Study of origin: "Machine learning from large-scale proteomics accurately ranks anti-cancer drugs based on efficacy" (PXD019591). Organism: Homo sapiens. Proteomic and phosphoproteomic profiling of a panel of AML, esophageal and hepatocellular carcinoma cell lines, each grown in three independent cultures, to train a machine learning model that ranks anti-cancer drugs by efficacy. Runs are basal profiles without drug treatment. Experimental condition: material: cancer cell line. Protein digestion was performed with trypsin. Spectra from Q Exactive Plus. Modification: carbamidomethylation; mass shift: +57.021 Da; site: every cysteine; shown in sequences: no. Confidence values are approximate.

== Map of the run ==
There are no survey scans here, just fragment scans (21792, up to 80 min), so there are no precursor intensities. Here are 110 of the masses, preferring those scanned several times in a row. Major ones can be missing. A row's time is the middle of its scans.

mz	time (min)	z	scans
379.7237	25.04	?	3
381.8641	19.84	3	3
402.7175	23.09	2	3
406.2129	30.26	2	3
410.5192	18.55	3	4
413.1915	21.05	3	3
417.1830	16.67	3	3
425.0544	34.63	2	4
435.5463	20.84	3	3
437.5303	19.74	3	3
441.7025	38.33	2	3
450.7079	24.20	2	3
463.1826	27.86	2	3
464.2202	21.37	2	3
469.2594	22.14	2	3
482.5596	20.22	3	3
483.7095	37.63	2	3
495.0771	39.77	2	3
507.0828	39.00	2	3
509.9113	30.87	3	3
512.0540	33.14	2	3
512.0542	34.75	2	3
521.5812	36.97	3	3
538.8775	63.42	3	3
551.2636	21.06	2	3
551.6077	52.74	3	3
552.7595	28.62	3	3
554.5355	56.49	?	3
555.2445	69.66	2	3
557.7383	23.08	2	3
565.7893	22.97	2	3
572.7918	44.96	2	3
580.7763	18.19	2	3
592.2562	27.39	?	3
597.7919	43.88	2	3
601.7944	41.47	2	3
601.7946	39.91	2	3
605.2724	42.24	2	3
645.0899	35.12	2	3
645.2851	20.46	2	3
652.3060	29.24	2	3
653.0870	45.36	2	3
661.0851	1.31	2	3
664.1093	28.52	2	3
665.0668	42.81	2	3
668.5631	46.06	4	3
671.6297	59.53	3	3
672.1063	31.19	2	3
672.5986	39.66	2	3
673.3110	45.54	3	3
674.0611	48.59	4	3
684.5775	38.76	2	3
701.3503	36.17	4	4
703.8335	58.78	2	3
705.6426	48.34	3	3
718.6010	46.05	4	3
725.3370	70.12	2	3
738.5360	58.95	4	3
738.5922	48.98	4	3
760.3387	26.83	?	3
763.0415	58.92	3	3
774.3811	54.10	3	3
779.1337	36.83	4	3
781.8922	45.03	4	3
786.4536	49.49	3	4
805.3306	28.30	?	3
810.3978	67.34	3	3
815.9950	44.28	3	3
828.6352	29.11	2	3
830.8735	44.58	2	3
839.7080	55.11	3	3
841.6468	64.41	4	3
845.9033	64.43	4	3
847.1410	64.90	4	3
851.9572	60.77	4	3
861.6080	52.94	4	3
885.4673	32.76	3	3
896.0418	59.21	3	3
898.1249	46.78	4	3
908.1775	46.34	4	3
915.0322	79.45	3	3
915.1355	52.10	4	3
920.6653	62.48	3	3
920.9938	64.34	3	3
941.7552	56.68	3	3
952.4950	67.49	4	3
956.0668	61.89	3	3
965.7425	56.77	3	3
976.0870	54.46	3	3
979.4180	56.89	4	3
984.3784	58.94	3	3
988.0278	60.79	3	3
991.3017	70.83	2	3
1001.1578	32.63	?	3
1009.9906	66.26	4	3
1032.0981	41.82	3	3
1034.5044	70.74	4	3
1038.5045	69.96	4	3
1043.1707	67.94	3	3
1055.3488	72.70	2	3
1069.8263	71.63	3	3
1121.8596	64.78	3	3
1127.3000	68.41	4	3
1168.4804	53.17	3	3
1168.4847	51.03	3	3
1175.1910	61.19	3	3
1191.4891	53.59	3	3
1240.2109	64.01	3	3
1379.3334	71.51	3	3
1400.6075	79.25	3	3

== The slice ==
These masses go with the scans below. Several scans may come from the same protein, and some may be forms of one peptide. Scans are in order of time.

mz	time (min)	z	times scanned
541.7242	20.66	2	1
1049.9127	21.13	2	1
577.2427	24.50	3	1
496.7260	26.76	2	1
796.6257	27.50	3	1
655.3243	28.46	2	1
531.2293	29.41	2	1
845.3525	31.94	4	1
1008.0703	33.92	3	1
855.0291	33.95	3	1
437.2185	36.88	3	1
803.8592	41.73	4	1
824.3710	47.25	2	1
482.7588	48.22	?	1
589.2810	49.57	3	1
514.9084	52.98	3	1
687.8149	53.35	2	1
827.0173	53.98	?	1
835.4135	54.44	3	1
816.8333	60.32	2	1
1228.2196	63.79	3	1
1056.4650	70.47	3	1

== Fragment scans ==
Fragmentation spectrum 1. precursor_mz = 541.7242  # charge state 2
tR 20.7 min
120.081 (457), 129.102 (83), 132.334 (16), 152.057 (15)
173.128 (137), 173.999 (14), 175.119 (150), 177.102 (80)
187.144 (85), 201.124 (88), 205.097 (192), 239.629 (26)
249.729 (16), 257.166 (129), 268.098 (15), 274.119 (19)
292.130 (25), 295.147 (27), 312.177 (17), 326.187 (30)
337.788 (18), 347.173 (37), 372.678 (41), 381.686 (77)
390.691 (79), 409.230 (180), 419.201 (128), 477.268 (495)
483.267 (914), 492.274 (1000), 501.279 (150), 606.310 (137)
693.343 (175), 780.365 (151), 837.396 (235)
Assignments:
175.119: y1 +R
312.177: y2 +H
409.230: y3 +P
205.097: b2 +FG
292.130: b3 +S
239.629: y4-H3PO4^2+
606.310: y5-H3PO4
693.343: y6-H3PO4
347.173: y6-H3PO4^2+
390.691: y7-H3PO4^2+
837.396: y8-H3PO4
419.201: y8-H3PO4^2+
274.119: b3-H2O
177.102: a2
120.081: imm. F
Possible sequences: {"FGSSQS(ph)PHR": "98%"}

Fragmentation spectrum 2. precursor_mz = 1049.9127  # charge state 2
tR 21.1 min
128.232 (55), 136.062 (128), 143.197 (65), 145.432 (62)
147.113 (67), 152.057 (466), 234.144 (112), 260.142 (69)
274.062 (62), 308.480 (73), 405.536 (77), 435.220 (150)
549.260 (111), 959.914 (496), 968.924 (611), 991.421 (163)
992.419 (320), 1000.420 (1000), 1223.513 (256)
Assignments:
147.113: y1 +K
234.144: y2 +S
435.220: y4 +SN
549.260: y5 +N
992.419: y10
1223.513: y13 +SSG
260.142: b2 +KM
Possible sequences: {"KMSGGS(ph)TM(ox)SSGGGNTNNSNSK": "30%", "KMS(ph)GGSTM(ox)SSGGGNTNNSNSK": "30%", "KM(ox)S(ph)GGSTMSSGGGNTNNSNSK": "10%", "KMSGGST(ph)M(ox)SSGGGNTNNSNSK": "10%"}
The peaks do not settle the modification site.

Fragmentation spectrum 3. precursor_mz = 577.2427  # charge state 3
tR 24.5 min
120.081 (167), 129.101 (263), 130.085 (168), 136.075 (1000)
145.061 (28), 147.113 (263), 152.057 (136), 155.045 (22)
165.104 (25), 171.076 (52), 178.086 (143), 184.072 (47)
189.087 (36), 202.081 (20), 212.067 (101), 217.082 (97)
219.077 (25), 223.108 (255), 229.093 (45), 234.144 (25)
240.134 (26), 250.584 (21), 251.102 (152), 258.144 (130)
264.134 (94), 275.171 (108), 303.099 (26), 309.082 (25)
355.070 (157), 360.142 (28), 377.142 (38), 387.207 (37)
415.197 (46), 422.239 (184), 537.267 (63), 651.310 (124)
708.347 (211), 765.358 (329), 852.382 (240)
Assignments:
147.113: y1 +K
275.171: y2 +Q
422.239: y3 +F
537.267: y4 +D
651.310: y5 +N
765.358: y6 +N
852.382: y7 +S
251.102: b2 +YS
129.101: y1-H2O
130.085: y1-NH3
258.144: y2-NH3
223.108: a2
145.061: internal SG
184.072: internal NS-H2O
202.081: internal NS
229.093: internal NN
377.142: internal NDF
120.081: imm. F
136.075: imm. Y
Possible sequences: {"YSGNNNNNSNNDFQK": "99%"}

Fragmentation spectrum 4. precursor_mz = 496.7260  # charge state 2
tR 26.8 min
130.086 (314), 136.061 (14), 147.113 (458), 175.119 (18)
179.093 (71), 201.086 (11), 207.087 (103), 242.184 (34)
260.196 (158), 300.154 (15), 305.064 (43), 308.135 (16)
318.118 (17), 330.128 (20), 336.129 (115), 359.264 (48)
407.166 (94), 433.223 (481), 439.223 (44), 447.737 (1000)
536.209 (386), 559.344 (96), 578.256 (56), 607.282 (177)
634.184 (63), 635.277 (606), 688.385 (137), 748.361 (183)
Assignments:
147.113: y1 +K
260.196: y2 +L
359.264: y3 +V
559.344: y5 +AE
688.385: y6 +E
305.064: b2 +S(ph)H
634.184: b5 +EAE
130.086: y1-NH3
242.184: y2-H2O
207.087: b2-H3PO4
336.129: b3-H3PO4
407.166: b4-H3PO4
536.209: b5-H3PO4
635.277: b6-H3PO4
748.361: b7-H3PO4
447.737: p-H3PO4^2+
201.086: internal EA
300.154: internal AEV
330.128: internal EAE
Possible sequences: {"S(ph)HEAEVLK": "99%"}

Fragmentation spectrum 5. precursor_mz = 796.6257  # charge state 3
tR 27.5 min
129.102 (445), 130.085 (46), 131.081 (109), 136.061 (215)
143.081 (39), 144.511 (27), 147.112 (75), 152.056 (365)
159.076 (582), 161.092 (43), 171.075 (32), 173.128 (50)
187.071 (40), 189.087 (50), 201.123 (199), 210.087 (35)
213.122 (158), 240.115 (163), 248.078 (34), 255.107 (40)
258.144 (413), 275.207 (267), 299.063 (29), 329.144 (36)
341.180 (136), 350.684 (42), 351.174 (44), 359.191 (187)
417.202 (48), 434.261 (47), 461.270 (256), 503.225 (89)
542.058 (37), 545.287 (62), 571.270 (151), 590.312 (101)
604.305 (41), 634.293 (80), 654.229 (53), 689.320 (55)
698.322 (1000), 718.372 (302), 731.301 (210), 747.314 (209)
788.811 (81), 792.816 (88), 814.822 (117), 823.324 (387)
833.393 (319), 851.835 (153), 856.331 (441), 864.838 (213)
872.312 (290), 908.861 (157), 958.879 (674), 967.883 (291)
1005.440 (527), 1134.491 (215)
Assignments:
147.112: y1 +K
275.207: y2 +K
461.270: y4 +GE
590.312: y5 +E
718.372: y6 +Q
833.393: y7 +D
417.202: y7^2+
1005.440: y9 +GD
503.225: y9^2+
1134.491: y10 +E
159.076: b2 +TG
258.144: b3 +V
359.191: b4 +T
129.102: y1-H2O
130.085: y1-NH3
350.684: y6-H2O^2+
351.174: y6-NH3^2+
731.301: y13-H3PO4^2+
788.811: y14-H3PO4^2+
872.312: y15-H3PO4^2+
341.180: b4-H2O
131.081: a2
161.092: internal TS-CO
171.075: internal TS-H2O
173.128: internal VT-CO
187.071: internal EG
189.087: internal TS
201.123: internal VT
Possible sequences: {"TGVTSTS(ph)DS(ph)EEEGDDQEGEKK": "90%", "TGVTS(ph)TSDS(ph)EEEGDDQEGEKK": "5%"}
The peaks do not settle the modification site.

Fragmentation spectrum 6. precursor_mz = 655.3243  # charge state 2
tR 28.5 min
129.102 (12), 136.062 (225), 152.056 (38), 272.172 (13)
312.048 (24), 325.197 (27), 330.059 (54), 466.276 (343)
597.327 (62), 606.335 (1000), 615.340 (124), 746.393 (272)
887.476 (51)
Assignments:
272.172: y2 +PR
466.276: y4 +PP
325.197: b3 +APR
887.476: y9-H3PO4
746.393: b8-H3PO4
606.335: p-H3PO4^2+
Possible sequences: {"APRPSAPS(ph)PPPR": "80%", "APRPS(ph)APSPPPR": "10%"}
The peaks do not settle the modification site.

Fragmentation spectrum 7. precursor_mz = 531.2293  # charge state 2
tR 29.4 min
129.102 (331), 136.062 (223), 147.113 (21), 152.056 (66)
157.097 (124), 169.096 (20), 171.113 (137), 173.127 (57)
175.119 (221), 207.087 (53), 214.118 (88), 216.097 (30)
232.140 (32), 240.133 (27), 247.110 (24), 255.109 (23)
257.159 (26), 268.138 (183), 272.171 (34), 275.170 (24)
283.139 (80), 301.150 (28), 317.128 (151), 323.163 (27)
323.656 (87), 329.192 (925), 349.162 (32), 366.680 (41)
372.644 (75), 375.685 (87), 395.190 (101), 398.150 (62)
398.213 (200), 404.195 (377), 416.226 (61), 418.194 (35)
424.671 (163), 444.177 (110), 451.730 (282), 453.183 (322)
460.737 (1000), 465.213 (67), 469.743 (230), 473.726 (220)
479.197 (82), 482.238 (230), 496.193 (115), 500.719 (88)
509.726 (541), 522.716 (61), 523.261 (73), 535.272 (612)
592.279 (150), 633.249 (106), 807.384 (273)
Assignments:
175.119: y1 +R
272.171: y2 +P
329.192: y3 +G
424.671: y8^2+
214.118: b2 +NV
301.150: b3 +S
444.177: b9^2+
372.644: y7-NH3^2+
375.685: y8-H3PO4^2+
283.139: b3-H2O
482.238: p-H3PO4^2+
522.716: p-NH3^2+
349.162: internal GHGP
Possible sequences: {"NVSS(ph)AGHGPR": "80%", "NVS(ph)SAGHGPR": "10%"}
The peaks do not settle the modification site.

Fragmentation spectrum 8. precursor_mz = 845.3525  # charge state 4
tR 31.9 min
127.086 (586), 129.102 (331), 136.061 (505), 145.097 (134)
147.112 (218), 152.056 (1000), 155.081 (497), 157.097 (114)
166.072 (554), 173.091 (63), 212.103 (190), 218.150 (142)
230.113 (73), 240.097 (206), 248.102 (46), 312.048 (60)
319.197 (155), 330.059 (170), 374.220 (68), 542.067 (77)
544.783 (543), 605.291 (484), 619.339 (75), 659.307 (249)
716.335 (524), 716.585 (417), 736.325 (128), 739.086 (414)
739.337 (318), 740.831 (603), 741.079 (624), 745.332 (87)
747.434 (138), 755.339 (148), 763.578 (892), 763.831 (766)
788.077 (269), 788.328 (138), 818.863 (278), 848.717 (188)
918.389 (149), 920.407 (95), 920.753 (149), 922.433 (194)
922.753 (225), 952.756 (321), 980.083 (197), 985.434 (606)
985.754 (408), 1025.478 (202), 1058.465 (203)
Assignments:
147.112: y1 +K
218.150: y2 +A
319.197: y3 +T
619.339: y6 +NSV
747.434: y7 +K
374.220: y7^2+
544.783: y10^2+ +PED
788.077: y29^4+
173.091: b2 +AT
230.113: b3 +G
129.102: y1-H2O
659.307: y12-H3PO4^2+
745.332: y14-H3PO4^2+
155.081: b2-H2O
212.103: b3-H2O
736.325: b8-NH3
145.097: a2
788.328: y29^4+ iso1
Possible sequences: {"ATGPPSQNSNIGTGRGS(ph)EGDCS(ph)PEDKNSVTAK": "30%", "ATGPPSQNS(ph)NIGTGRGSEGDCS(ph)PEDKNSVTAK": "25%", "ATGPPSQNSNIGT(ph)GRGSEGDCS(ph)PEDKNSVTAK": "15%", "ATGPPS(ph)QNSNIGTGRGSEGDCS(ph)PEDKNSVTAK": "10%"}
The peaks do not settle the modification site.

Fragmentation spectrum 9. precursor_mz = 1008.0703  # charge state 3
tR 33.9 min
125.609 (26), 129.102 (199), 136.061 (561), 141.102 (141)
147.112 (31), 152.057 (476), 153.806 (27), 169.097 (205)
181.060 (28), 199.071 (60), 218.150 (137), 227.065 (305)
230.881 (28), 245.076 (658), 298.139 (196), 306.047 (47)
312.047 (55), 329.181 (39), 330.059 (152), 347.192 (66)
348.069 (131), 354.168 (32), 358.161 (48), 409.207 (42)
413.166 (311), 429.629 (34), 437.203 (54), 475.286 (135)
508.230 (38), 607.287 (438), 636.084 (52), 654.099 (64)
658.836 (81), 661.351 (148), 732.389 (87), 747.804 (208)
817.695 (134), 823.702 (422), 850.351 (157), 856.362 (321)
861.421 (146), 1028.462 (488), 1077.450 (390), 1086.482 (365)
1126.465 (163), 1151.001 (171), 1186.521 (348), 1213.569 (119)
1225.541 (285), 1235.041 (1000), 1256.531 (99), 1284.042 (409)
Assignments:
147.112: y1 +K
218.150: y2 +A
347.192: y3 +E
475.286: y4 +K
661.351: y6 +GE
732.389: y7 +A
861.421: y8 +E
245.076: b2 +ED
358.161: b3 +L
129.102: y1-H2O
329.181: y3-H2O
1213.569: y12-H2O
607.287: y12-H2O^2+
1284.042: y24-H3PO4^2+
227.065: b2-H2O
437.203: b4-H2O
298.139: internal PAE
413.166: internal PAEN(deam)
Possible sequences: {"EDLPAEN(deam)GET(ph)KTEES(ph)PASDEAGEKEAK": "70%", "EDLPAENGETKTEES(ph)PAS(ph)DEAGEKEAK via the M+1 peak": "15%"}

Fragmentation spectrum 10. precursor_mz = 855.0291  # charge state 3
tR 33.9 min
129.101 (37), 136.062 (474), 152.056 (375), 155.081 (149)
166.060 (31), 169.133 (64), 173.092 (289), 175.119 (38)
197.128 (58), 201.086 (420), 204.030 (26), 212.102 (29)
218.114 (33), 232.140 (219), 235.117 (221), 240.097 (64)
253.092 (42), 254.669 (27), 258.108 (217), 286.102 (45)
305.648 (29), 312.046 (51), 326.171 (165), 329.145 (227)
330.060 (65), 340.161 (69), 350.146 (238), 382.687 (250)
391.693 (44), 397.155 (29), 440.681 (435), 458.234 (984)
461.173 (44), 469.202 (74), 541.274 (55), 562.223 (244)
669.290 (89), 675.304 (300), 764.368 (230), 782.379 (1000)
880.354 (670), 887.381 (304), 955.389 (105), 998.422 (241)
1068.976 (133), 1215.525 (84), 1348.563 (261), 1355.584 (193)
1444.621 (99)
Assignments:
175.119: y1 +R
232.140: y2 +G
458.234: y4 +PE
880.354: y8
440.681: y8^2+
955.389: y17^2+
201.086: b2 +AE
329.145: b3 +Q
1215.525: b11
541.274: y5-H3PO4
782.379: y8-H3PO4
391.693: y8-H3PO4^2+
1068.976: y20-H3PO4^2+
173.092: a2
155.081: internal PG
169.133: internal PV-CO
197.128: internal PV
212.102: internal PN
235.117: internal PH
240.097: internal EQ-H2O
253.092: internal HD
258.108: internal EQ
326.171: internal PVE
340.161: internal PNQ
350.146: internal PHD
469.202: internal PNQE
562.223: internal PHDPD
675.304: internal PVEPHD
Possible sequences: {"AEQPVEPHDPDPNQEPGST(ph)PEGR": "85%"}

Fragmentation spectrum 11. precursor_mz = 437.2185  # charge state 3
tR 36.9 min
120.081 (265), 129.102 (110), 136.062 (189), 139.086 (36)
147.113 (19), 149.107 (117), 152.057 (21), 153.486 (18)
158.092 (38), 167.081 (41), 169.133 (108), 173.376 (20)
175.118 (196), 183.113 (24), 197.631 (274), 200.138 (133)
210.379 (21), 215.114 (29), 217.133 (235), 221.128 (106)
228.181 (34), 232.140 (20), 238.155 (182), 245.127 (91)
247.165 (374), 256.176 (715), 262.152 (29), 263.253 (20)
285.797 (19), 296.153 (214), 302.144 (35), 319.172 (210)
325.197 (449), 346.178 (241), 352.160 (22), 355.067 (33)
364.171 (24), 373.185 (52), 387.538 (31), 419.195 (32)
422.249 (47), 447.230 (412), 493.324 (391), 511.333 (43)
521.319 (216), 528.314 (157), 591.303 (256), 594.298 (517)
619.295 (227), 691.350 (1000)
Assignments:
175.118: y1 +R
232.140: y2 +G
319.172: y3 +S
447.230: y4 +Q
594.298: y5 +F
691.350: y6 +P
346.178: y6^2+
352.160: y9^3+ +S(ph)PV
256.176: b2 +RV
619.295: b5 +S(ph)PV
158.092: y1-NH3
215.114: y2-NH3
302.144: y3-NH3
120.081: b2-NH3^2+
325.197: b3-H3PO4
422.249: b4-H3PO4
521.319: b5-H3PO4
228.181: a2
591.303: a5
217.133: internal PF-CO
245.127: internal PF
373.185: internal PFQ
Possible sequences: {"RVS(ph)PVPFQSGR": "99%"}

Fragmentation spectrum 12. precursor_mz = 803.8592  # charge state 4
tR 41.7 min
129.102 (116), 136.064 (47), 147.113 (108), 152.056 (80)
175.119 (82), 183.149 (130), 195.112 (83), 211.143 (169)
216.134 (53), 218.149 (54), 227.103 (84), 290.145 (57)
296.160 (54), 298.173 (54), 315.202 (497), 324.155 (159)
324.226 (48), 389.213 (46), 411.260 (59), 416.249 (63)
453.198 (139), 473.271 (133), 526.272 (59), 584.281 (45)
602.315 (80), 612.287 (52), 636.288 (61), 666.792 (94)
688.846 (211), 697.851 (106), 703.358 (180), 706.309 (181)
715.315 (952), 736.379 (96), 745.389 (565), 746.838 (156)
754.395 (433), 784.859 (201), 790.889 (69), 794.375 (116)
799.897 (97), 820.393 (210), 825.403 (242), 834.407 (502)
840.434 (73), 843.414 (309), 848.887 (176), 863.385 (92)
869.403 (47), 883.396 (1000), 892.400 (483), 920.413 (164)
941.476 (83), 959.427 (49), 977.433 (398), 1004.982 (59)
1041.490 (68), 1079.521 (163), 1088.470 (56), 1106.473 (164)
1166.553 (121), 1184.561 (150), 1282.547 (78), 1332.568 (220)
Assignments:
147.113: y1 +K
218.149: y2 +A
315.202: y3 +P
416.249: y4 +T
473.271: y5 +G
602.315: y6 +E
703.358: y7 +T
863.385: y8 +C
920.413: y9 +G
977.433: y10 +G
1106.473: y11 +E
1332.568: y13 +PE
666.792: y13^2+
715.315: y14^2+ +P
216.134: b2 +KS
636.288: b11^2+
784.859: b14^2+ +PEA
848.887: b16^2+ +AG
892.400: b17^2+ +S
129.102: y1-H2O
298.173: y3-NH3
959.427: y10-H2O
1088.470: y11-H2O
706.309: y14-H2O^2+
799.897: b16-H3PO4^2+
843.414: b17-H3PO4^2+
883.396: b17-H2O^2+
1004.982: b20-H3PO4^2+
195.112: internal PP
227.103: internal PE
324.155: internal PPE
453.198: internal PPEE
Possible sequences: {"KSS(ph)FNVSDVARPEAAGSPPEEGGCTEGTPAK": "50%", "KSSFNVS(ph)DVARPEAAGSPPEEGGCTEGTPAK": "35%", "KS(ph)SFNVSDVARPEAAGSPPEEGGCTEGTPAK": "10%"}
The peaks do not settle the modification site.

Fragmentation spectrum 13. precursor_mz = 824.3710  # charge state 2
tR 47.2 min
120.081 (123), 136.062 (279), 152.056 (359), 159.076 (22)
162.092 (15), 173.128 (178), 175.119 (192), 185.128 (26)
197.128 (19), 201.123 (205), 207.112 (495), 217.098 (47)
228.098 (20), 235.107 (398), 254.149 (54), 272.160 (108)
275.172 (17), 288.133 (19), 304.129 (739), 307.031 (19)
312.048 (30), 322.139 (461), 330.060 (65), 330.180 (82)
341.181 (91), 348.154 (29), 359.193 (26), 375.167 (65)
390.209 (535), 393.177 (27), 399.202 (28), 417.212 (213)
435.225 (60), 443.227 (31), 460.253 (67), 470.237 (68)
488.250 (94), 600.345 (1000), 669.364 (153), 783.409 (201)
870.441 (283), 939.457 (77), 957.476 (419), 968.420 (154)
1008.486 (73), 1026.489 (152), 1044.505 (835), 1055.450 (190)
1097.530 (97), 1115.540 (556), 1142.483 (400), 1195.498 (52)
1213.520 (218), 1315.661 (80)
Assignments:
175.119: y1 +R
390.209: y3 +SQ
600.345: y5 +PI
968.420: y8 +SNS(ph)
1055.450: y9 +S
1142.483: y10 +S
1213.520: y11 +A
235.107: b2 +SF
322.139: b3 +S
435.225: b4 +L
669.364: y6-H3PO4
783.409: y7-H3PO4
870.441: y8-H3PO4
957.476: y9-H3PO4
1044.505: y10-H3PO4
1115.540: y11-H3PO4
1195.498: y11-H2O
1315.661: y13-H3PO4
217.098: b2-H2O
304.129: b3-H2O
417.212: b4-H2O
488.250: b5-H2O
207.112: a2
159.076: internal AS
173.128: internal SL-CO
185.128: internal LA
201.123: internal SL
254.149: internal SLA-H2O
272.160: internal SLA
359.193: internal SLAS
120.081: imm. F
Possible sequences: {"SFSLASSSNS(ph)PISQR": "99%"}

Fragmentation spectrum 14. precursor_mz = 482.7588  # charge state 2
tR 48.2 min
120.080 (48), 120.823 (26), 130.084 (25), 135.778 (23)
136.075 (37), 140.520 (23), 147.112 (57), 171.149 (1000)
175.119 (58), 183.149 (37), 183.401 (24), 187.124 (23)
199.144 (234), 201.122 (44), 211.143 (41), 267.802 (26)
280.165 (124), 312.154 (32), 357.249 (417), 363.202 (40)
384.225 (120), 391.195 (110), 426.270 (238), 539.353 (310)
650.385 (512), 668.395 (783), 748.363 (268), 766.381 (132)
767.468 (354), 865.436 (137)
Assignments:
147.112: y1 +K
357.249: y3 +PL
865.436: y7
199.144: b2 +VV
130.084: y1-NH3
426.270: y4-H3PO4
539.353: y5-H3PO4
668.395: y6-H3PO4
748.363: y6-H2O
767.468: y7-H3PO4
171.149: a2
183.149: internal PL-CO
211.143: internal PL
Possible sequences: {"VVELS(ph)PLK": "99%"}

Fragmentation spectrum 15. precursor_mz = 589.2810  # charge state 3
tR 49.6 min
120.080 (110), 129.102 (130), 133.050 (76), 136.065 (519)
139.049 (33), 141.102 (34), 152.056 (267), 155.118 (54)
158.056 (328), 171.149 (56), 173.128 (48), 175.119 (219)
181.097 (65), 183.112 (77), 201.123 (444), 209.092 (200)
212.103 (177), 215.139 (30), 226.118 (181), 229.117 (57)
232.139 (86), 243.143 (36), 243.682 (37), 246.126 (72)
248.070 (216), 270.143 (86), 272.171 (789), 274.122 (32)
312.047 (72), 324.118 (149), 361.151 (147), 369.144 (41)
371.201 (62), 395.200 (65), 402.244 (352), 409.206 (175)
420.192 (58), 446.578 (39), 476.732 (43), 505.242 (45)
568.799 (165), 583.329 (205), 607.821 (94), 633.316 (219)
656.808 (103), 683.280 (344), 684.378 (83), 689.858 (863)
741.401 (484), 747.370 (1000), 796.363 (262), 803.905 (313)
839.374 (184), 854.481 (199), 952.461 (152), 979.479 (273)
Assignments:
175.119: y1 +R
272.171: y2 +P
839.374: y8
420.192: y8^2+
952.461: y9 +L
476.732: y9^2+
656.808: y12^2+ +SCI
226.118: b2 +QP
796.363: b15^2+
583.329: y6-H3PO4
684.378: y7-H3PO4
741.401: y8-H3PO4
371.201: y8-H3PO4^2+
854.481: y9-H3PO4
607.821: y12-H3PO4^2+
209.092: b2-NH3
324.118: b3-NH3
683.280: b6-H2O
747.370: b15-H3PO4^2+
173.128: internal IS-CO
183.112: internal IS-H2O
201.123: internal IS
229.117: internal DI
243.143: internal GGK
246.126: internal CI-CO
248.070: internal SC
274.122: internal CI
361.151: internal ISC
Possible sequences: {"QPDISCILGTGGKS(ph)PR": "99%"}

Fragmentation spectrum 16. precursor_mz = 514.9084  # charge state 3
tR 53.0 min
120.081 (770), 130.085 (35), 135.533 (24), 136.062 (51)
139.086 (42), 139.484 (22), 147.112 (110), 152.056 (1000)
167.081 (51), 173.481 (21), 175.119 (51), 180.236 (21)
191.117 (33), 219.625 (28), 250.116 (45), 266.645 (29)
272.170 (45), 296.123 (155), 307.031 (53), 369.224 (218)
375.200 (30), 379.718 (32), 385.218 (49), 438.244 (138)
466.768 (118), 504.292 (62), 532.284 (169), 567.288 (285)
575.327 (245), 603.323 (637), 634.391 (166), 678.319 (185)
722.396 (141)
Assignments:
175.119: y1 +R
272.170: y2 +P
369.224: y3 +P
385.218: b3 +RDL
532.284: b4 +F
266.645: b4^2+
603.323: b5 +A
438.244: y4-H3PO4
219.625: y4-H3PO4^2+
567.288: y5-H3PO4
504.292: a4
575.327: a5
120.081: imm. F
Possible sequences: {"RDLFAFQES(ph)PPR": "99%"}

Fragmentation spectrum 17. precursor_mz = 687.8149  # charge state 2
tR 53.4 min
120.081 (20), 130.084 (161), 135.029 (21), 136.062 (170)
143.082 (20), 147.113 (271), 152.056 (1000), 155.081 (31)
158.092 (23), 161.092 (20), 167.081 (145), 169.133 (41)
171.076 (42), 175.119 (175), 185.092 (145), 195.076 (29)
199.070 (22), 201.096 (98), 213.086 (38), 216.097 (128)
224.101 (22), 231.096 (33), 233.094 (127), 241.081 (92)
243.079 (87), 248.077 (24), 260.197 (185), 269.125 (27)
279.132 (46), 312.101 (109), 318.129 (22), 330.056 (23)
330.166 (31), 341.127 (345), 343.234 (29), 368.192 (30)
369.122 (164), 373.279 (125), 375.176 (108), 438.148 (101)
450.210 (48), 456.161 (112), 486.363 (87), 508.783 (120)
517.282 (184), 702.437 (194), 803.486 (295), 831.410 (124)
Assignments:
147.113: y1 +K
260.197: y2 +I
373.279: y3 +L
486.363: y4 +L
702.437: y6 +SE
803.486: y7 +T
130.084: y1-NH3
508.783: y10-H3PO4^2+
243.079: b2-H2O
233.094: a2
318.129: internal TSE
330.166: internal SEL
Possible sequences: {"EMS(ph)GSTSELLIK": "75%", "EMSGS(ph)TSELLIK": "20%"}
The peaks do not settle the modification site.

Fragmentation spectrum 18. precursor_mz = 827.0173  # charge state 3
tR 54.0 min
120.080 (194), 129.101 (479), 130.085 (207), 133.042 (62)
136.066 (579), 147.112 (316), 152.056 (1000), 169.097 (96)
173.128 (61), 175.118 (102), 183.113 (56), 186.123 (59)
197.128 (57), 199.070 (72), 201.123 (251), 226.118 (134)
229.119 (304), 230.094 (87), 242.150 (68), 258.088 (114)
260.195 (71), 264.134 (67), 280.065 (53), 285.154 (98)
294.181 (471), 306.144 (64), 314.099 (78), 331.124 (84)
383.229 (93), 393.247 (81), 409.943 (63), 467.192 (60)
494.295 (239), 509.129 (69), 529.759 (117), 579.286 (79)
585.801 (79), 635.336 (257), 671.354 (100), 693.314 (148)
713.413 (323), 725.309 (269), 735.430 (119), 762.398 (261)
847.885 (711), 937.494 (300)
Assignments:
147.112: y1 +K
294.181: y2 +F
393.247: y3 +V
197.128: y3^2+
494.295: y4 +T
735.430: y6 +LQ
937.494: y8 +SD
229.119: b2 +VE
129.101: y1-H2O
130.085: y1-NH3
847.885: y16-H3PO4^2+
201.123: a2
331.124: internal NSE
120.080: imm. F
133.042: imm. C(cam)
Possible sequences: {"VEQNSEPCAGSSS(ph)ESDLQTVFK": "35%", "VEQNSEPCAGSS(ph)SESDLQTVFK": "30%", "VEQNSEPCAGS(ph)SSESDLQTVFK": "20%"}
The peaks do not settle the modification site.

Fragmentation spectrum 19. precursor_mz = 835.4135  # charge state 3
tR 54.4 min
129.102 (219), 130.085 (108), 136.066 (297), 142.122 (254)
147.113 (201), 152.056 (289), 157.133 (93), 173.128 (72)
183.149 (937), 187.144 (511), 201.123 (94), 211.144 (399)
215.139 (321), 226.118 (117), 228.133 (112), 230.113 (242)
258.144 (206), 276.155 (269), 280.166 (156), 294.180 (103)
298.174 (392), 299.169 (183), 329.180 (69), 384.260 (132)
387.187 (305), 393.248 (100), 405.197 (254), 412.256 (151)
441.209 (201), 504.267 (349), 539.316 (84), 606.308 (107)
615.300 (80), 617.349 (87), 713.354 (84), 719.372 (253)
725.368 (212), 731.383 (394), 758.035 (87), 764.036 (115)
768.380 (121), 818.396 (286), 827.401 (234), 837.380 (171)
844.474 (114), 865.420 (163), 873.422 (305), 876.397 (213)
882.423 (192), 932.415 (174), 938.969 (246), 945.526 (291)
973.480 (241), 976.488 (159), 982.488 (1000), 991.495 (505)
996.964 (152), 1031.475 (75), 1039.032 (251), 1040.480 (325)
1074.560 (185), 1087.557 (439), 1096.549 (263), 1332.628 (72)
Assignments:
147.113: y1 +K
276.155: y2 +E
405.197: y3 +E
504.267: y4 +V
617.349: y5 +I
844.474: y7 +LN
945.526: y8 +T
1074.560: y9 +E
876.397: y15^2+
996.964: y17^2+ +LQ
1040.480: y18^2+ +S
764.036: y20^3+ +PL
215.139: b2 +IT
129.102: y1-H2O
130.085: y1-NH3
258.144: y2-H2O
387.187: y3-H2O
827.401: y15-H3PO4^2+
991.495: y18-H3PO4^2+
1031.475: y18-H2O^2+
294.180: b3-H2O
187.144: a2
280.166: internal PLS-H2O
298.174: internal PLS
329.180: internal SLQ
539.316: internal PLSLQ
Possible sequences: {"ITPLSLQTQGS(ph)SHETLNIVEEK": "40%", "ITPLSLQTQGSS(ph)HETLNIVEEK": "35%", "ITPLSLQT(ph)QGSSHETLNIVEEK": "20%"}
The peaks do not settle the modification site.

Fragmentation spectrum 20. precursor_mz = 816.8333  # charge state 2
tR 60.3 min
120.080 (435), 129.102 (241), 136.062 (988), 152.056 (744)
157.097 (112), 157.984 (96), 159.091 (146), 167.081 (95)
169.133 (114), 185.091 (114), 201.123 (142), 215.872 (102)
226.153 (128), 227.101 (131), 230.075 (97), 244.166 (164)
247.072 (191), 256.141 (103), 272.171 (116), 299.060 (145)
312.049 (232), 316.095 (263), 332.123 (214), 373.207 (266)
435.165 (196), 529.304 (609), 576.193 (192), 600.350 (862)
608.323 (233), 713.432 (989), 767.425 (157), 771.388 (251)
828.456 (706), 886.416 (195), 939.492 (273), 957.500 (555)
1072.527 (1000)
Assignments:
373.207: y4
529.304: y5 +R
600.350: y6 +A
713.432: y7 +L
828.456: y8 +D
957.500: y9 +E
1072.527: y10 +D
247.072: b2 +MD
939.492: y9-H2O
316.095: b3-H3PO4
157.097: internal PS-CO
167.081: internal PS-H2O
185.091: internal PS
120.080: imm. F
Possible sequences: {"MDS(ph)FDEDLARPSGL": "99%"}

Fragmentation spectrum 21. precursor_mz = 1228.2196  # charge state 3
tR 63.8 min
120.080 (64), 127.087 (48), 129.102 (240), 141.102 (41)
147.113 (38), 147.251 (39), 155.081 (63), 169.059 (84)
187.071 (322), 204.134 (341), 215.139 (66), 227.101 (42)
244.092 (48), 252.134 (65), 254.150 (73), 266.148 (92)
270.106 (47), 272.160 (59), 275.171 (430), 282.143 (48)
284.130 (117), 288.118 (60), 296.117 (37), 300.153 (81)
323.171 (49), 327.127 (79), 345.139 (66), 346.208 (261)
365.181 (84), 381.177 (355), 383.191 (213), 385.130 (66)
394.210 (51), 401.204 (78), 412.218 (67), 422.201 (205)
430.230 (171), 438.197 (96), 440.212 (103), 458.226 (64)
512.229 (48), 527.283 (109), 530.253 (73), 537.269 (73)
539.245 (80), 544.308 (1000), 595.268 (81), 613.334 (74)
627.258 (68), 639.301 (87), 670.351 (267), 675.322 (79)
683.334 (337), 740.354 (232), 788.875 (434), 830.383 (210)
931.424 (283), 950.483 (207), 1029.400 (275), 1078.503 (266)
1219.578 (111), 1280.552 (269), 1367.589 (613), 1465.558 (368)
Assignments:
147.113: y1 +K
204.134: y2 +G
275.171: y3 +A
346.208: y4 +A
544.308: y6 +PT
1029.400: y10
1465.558: y14
187.071: b2 +EG
300.153: b3 +I
401.204: b4 +T
458.226: b5 +G
129.102: y1-H2O
430.230: y5-NH3
527.283: y6-NH3
613.334: y7-H3PO4
670.351: y8-H3PO4
830.383: y9-H3PO4
931.424: y10-H3PO4
1078.503: y11-H3PO4
1280.552: y13-H3PO4
1367.589: y14-H3PO4
169.059: b2-H2O
282.143: b3-H2O
383.191: b4-H2O
440.212: b5-H2O
537.269: b6-H2O
1219.578: b13-H2O
272.160: a3
127.087: internal GP-CO
155.081: internal GP
215.139: internal IT
252.134: internal GPP
266.148: internal PPA
270.106: internal GPD
323.171: internal GPPA
381.177: internal PPAD
595.268: internal PIGPDD
627.258: internal PDDAID
120.080: imm. F
Possible sequences: {"EGITGPPADSSKPIGPDDAIDALSSDFTCGS(ph)PTAAGK": "90%"}

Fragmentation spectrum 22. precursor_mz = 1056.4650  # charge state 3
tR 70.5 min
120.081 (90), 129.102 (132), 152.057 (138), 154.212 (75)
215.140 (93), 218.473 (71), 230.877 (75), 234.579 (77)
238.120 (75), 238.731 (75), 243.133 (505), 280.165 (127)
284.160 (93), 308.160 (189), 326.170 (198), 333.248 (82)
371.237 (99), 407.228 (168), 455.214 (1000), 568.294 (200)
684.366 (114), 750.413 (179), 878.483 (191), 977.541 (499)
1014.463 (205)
Assignments:
407.228: y3 +PYK
750.413: y6 +TNK
977.541: y8 +VQ
326.170: b3 +(pyro)-QTL
455.214: b4 +E
568.294: b5 +L
129.102: y1-H2O
308.160: b3-H2O
215.140: internal TL
243.133: internal LE
120.081: imm. F
Possible sequences: {"(pyro)-QTLELCTFEEGS(ph)QMDNMLVQTNKPYK": "65%", "(pyro)-QTLELCT(ph)FEEGSQMDNMLVQTNKPYK": "25%"}
The peaks do not settle the modification site.

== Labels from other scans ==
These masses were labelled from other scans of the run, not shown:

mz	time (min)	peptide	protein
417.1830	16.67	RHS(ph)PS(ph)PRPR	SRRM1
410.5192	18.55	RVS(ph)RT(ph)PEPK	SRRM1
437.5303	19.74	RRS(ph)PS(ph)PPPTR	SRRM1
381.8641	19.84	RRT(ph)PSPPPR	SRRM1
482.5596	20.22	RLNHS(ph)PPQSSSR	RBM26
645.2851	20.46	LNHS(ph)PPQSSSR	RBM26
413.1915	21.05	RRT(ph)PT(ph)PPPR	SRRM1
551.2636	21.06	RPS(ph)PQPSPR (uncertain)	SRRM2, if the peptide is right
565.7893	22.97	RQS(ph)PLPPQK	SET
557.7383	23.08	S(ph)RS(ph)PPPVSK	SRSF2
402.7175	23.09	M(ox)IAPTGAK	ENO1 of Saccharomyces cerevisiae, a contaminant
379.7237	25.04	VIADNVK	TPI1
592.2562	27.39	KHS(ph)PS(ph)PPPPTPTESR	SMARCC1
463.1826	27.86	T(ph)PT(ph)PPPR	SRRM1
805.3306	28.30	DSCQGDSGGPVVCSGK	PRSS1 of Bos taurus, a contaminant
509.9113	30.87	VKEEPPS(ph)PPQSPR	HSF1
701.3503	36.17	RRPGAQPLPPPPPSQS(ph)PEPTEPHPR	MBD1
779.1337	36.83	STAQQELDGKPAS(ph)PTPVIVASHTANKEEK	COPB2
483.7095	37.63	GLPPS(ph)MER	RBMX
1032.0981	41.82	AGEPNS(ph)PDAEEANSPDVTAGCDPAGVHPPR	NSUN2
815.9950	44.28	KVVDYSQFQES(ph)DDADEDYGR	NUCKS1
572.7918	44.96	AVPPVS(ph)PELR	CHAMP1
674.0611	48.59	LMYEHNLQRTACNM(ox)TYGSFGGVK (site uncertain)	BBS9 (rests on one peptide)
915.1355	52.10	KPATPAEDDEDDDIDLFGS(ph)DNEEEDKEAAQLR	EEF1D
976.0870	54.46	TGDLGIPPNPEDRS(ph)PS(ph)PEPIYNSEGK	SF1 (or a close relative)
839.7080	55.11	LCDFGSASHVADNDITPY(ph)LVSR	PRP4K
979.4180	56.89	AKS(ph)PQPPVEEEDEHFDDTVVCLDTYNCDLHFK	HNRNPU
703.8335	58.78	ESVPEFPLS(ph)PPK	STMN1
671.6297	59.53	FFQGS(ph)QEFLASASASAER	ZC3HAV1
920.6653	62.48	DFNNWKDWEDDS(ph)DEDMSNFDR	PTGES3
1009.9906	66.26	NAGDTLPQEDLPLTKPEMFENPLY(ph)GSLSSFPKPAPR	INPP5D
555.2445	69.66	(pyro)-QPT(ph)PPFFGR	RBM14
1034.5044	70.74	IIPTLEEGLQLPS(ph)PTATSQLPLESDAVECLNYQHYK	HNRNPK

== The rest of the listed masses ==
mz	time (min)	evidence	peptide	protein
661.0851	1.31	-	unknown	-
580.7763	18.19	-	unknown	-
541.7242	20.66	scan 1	FGSSQS(ph)PHR	RAB44
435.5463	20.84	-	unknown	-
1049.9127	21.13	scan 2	KMSGGS(ph)TM(ox)SSGGGNTNNSNSK (site uncertain)	LDB1
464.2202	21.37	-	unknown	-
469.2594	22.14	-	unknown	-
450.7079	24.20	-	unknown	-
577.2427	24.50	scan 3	YSGNNNNNSNNDFQK	THRAP3
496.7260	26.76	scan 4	S(ph)HEAEVLK	STMN1
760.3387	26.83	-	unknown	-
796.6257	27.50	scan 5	TGVTSTS(ph)DS(ph)EEEGDDQEGEKK (site uncertain)	PSIP1
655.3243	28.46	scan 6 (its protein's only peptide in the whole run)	APRPSAPS(ph)PPPR (site uncertain)	LYSMD2 (rests on one peptide)
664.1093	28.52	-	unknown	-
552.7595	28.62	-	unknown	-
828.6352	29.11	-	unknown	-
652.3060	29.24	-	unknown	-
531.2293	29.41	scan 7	NVSS(ph)AGHGPR (site uncertain)	GAB2
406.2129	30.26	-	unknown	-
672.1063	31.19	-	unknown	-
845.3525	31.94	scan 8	ATGPPSQNSNIGTGRGS(ph)EGDCS(ph)PEDKNSVTAK (site uncertain)	GPATCH8
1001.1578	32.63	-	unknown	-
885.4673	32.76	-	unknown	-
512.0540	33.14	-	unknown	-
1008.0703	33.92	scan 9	EDLPAEN(deam)GET(ph)KTEES(ph)PASDEAGEKEAK (modification uncertain)	HMGN1
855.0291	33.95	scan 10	AEQPVEPHDPDPNQEPGST(ph)PEGR	RAB44
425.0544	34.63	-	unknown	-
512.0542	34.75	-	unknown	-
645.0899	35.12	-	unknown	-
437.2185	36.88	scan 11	RVS(ph)PVPFQSGR	MAP3K1
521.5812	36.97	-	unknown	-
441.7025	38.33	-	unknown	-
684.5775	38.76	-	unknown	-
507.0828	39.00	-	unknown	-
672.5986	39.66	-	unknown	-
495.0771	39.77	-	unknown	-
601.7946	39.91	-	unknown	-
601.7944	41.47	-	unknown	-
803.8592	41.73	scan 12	KSS(ph)FNVSDVARPEAAGSPPEEGGCTEGTPAK (site uncertain)	ARHGAP45
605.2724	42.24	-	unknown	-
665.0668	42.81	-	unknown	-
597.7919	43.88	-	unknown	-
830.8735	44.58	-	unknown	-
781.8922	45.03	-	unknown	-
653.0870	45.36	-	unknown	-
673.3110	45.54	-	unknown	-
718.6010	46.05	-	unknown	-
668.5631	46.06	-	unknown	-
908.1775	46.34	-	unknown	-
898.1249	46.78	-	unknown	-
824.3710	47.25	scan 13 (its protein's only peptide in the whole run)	SFSLASSSNS(ph)PISQR	OSBPL11 (rests on one peptide)
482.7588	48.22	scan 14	VVELS(ph)PLK	DOT1L
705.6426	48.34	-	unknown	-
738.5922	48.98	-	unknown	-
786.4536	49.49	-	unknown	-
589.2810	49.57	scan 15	QPDISCILGTGGKS(ph)PR	NUP107
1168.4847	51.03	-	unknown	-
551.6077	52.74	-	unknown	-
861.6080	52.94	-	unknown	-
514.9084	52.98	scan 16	RDLFAFQES(ph)PPR	NEK4
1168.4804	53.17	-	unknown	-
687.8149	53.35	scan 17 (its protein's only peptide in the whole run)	EMS(ph)GSTSELLIK (site uncertain)	RAD18 (rests on one peptide)
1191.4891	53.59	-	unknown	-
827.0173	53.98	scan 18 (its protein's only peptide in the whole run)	VEQNSEPCAGSSS(ph)ESDLQTVFK (site uncertain)	UBR7 (rests on one peptide)
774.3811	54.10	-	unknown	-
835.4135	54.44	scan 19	ITPLSLQTQGS(ph)SHETLNIVEEK (site uncertain)	EPB41L2
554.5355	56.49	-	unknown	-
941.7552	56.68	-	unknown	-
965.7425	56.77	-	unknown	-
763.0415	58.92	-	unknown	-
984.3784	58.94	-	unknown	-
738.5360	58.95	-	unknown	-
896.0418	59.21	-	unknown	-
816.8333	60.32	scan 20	MDS(ph)FDEDLARPSGL	THRAP3
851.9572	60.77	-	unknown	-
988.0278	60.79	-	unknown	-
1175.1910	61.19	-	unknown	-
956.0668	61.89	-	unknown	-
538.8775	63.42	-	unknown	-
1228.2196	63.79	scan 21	EGITGPPADSSKPIGPDDAIDALSSDFTCGS(ph)PTAAGK	CAST
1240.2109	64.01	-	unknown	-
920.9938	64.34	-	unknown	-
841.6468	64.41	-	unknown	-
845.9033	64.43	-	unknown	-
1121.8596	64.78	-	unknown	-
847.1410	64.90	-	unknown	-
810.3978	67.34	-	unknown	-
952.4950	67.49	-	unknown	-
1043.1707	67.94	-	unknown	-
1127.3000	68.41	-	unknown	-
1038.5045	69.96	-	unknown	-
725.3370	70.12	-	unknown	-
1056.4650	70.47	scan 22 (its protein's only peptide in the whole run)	(pyro)-QTLELCTFEEGS(ph)QMDNMLVQTNKPYK (site uncertain)	ZBTB2 (rests on one peptide)
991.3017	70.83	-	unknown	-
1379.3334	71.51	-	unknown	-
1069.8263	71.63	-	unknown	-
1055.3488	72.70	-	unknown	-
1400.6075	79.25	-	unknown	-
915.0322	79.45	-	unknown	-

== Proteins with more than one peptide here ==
- Scans 1 and 10: 2 peptides of Ras-related protein Rab-44 (RAB44, Q7Z6P3). These scans cover residues 110-118 and 457-479 of its 1021 residues.
- Scans 3 and 20: 2 peptides of Thyroid hormone receptor-associated protein 3 (THRAP3, Q9Y2W1). These scans cover residues 573-586 and 848-862 of its 955 residues.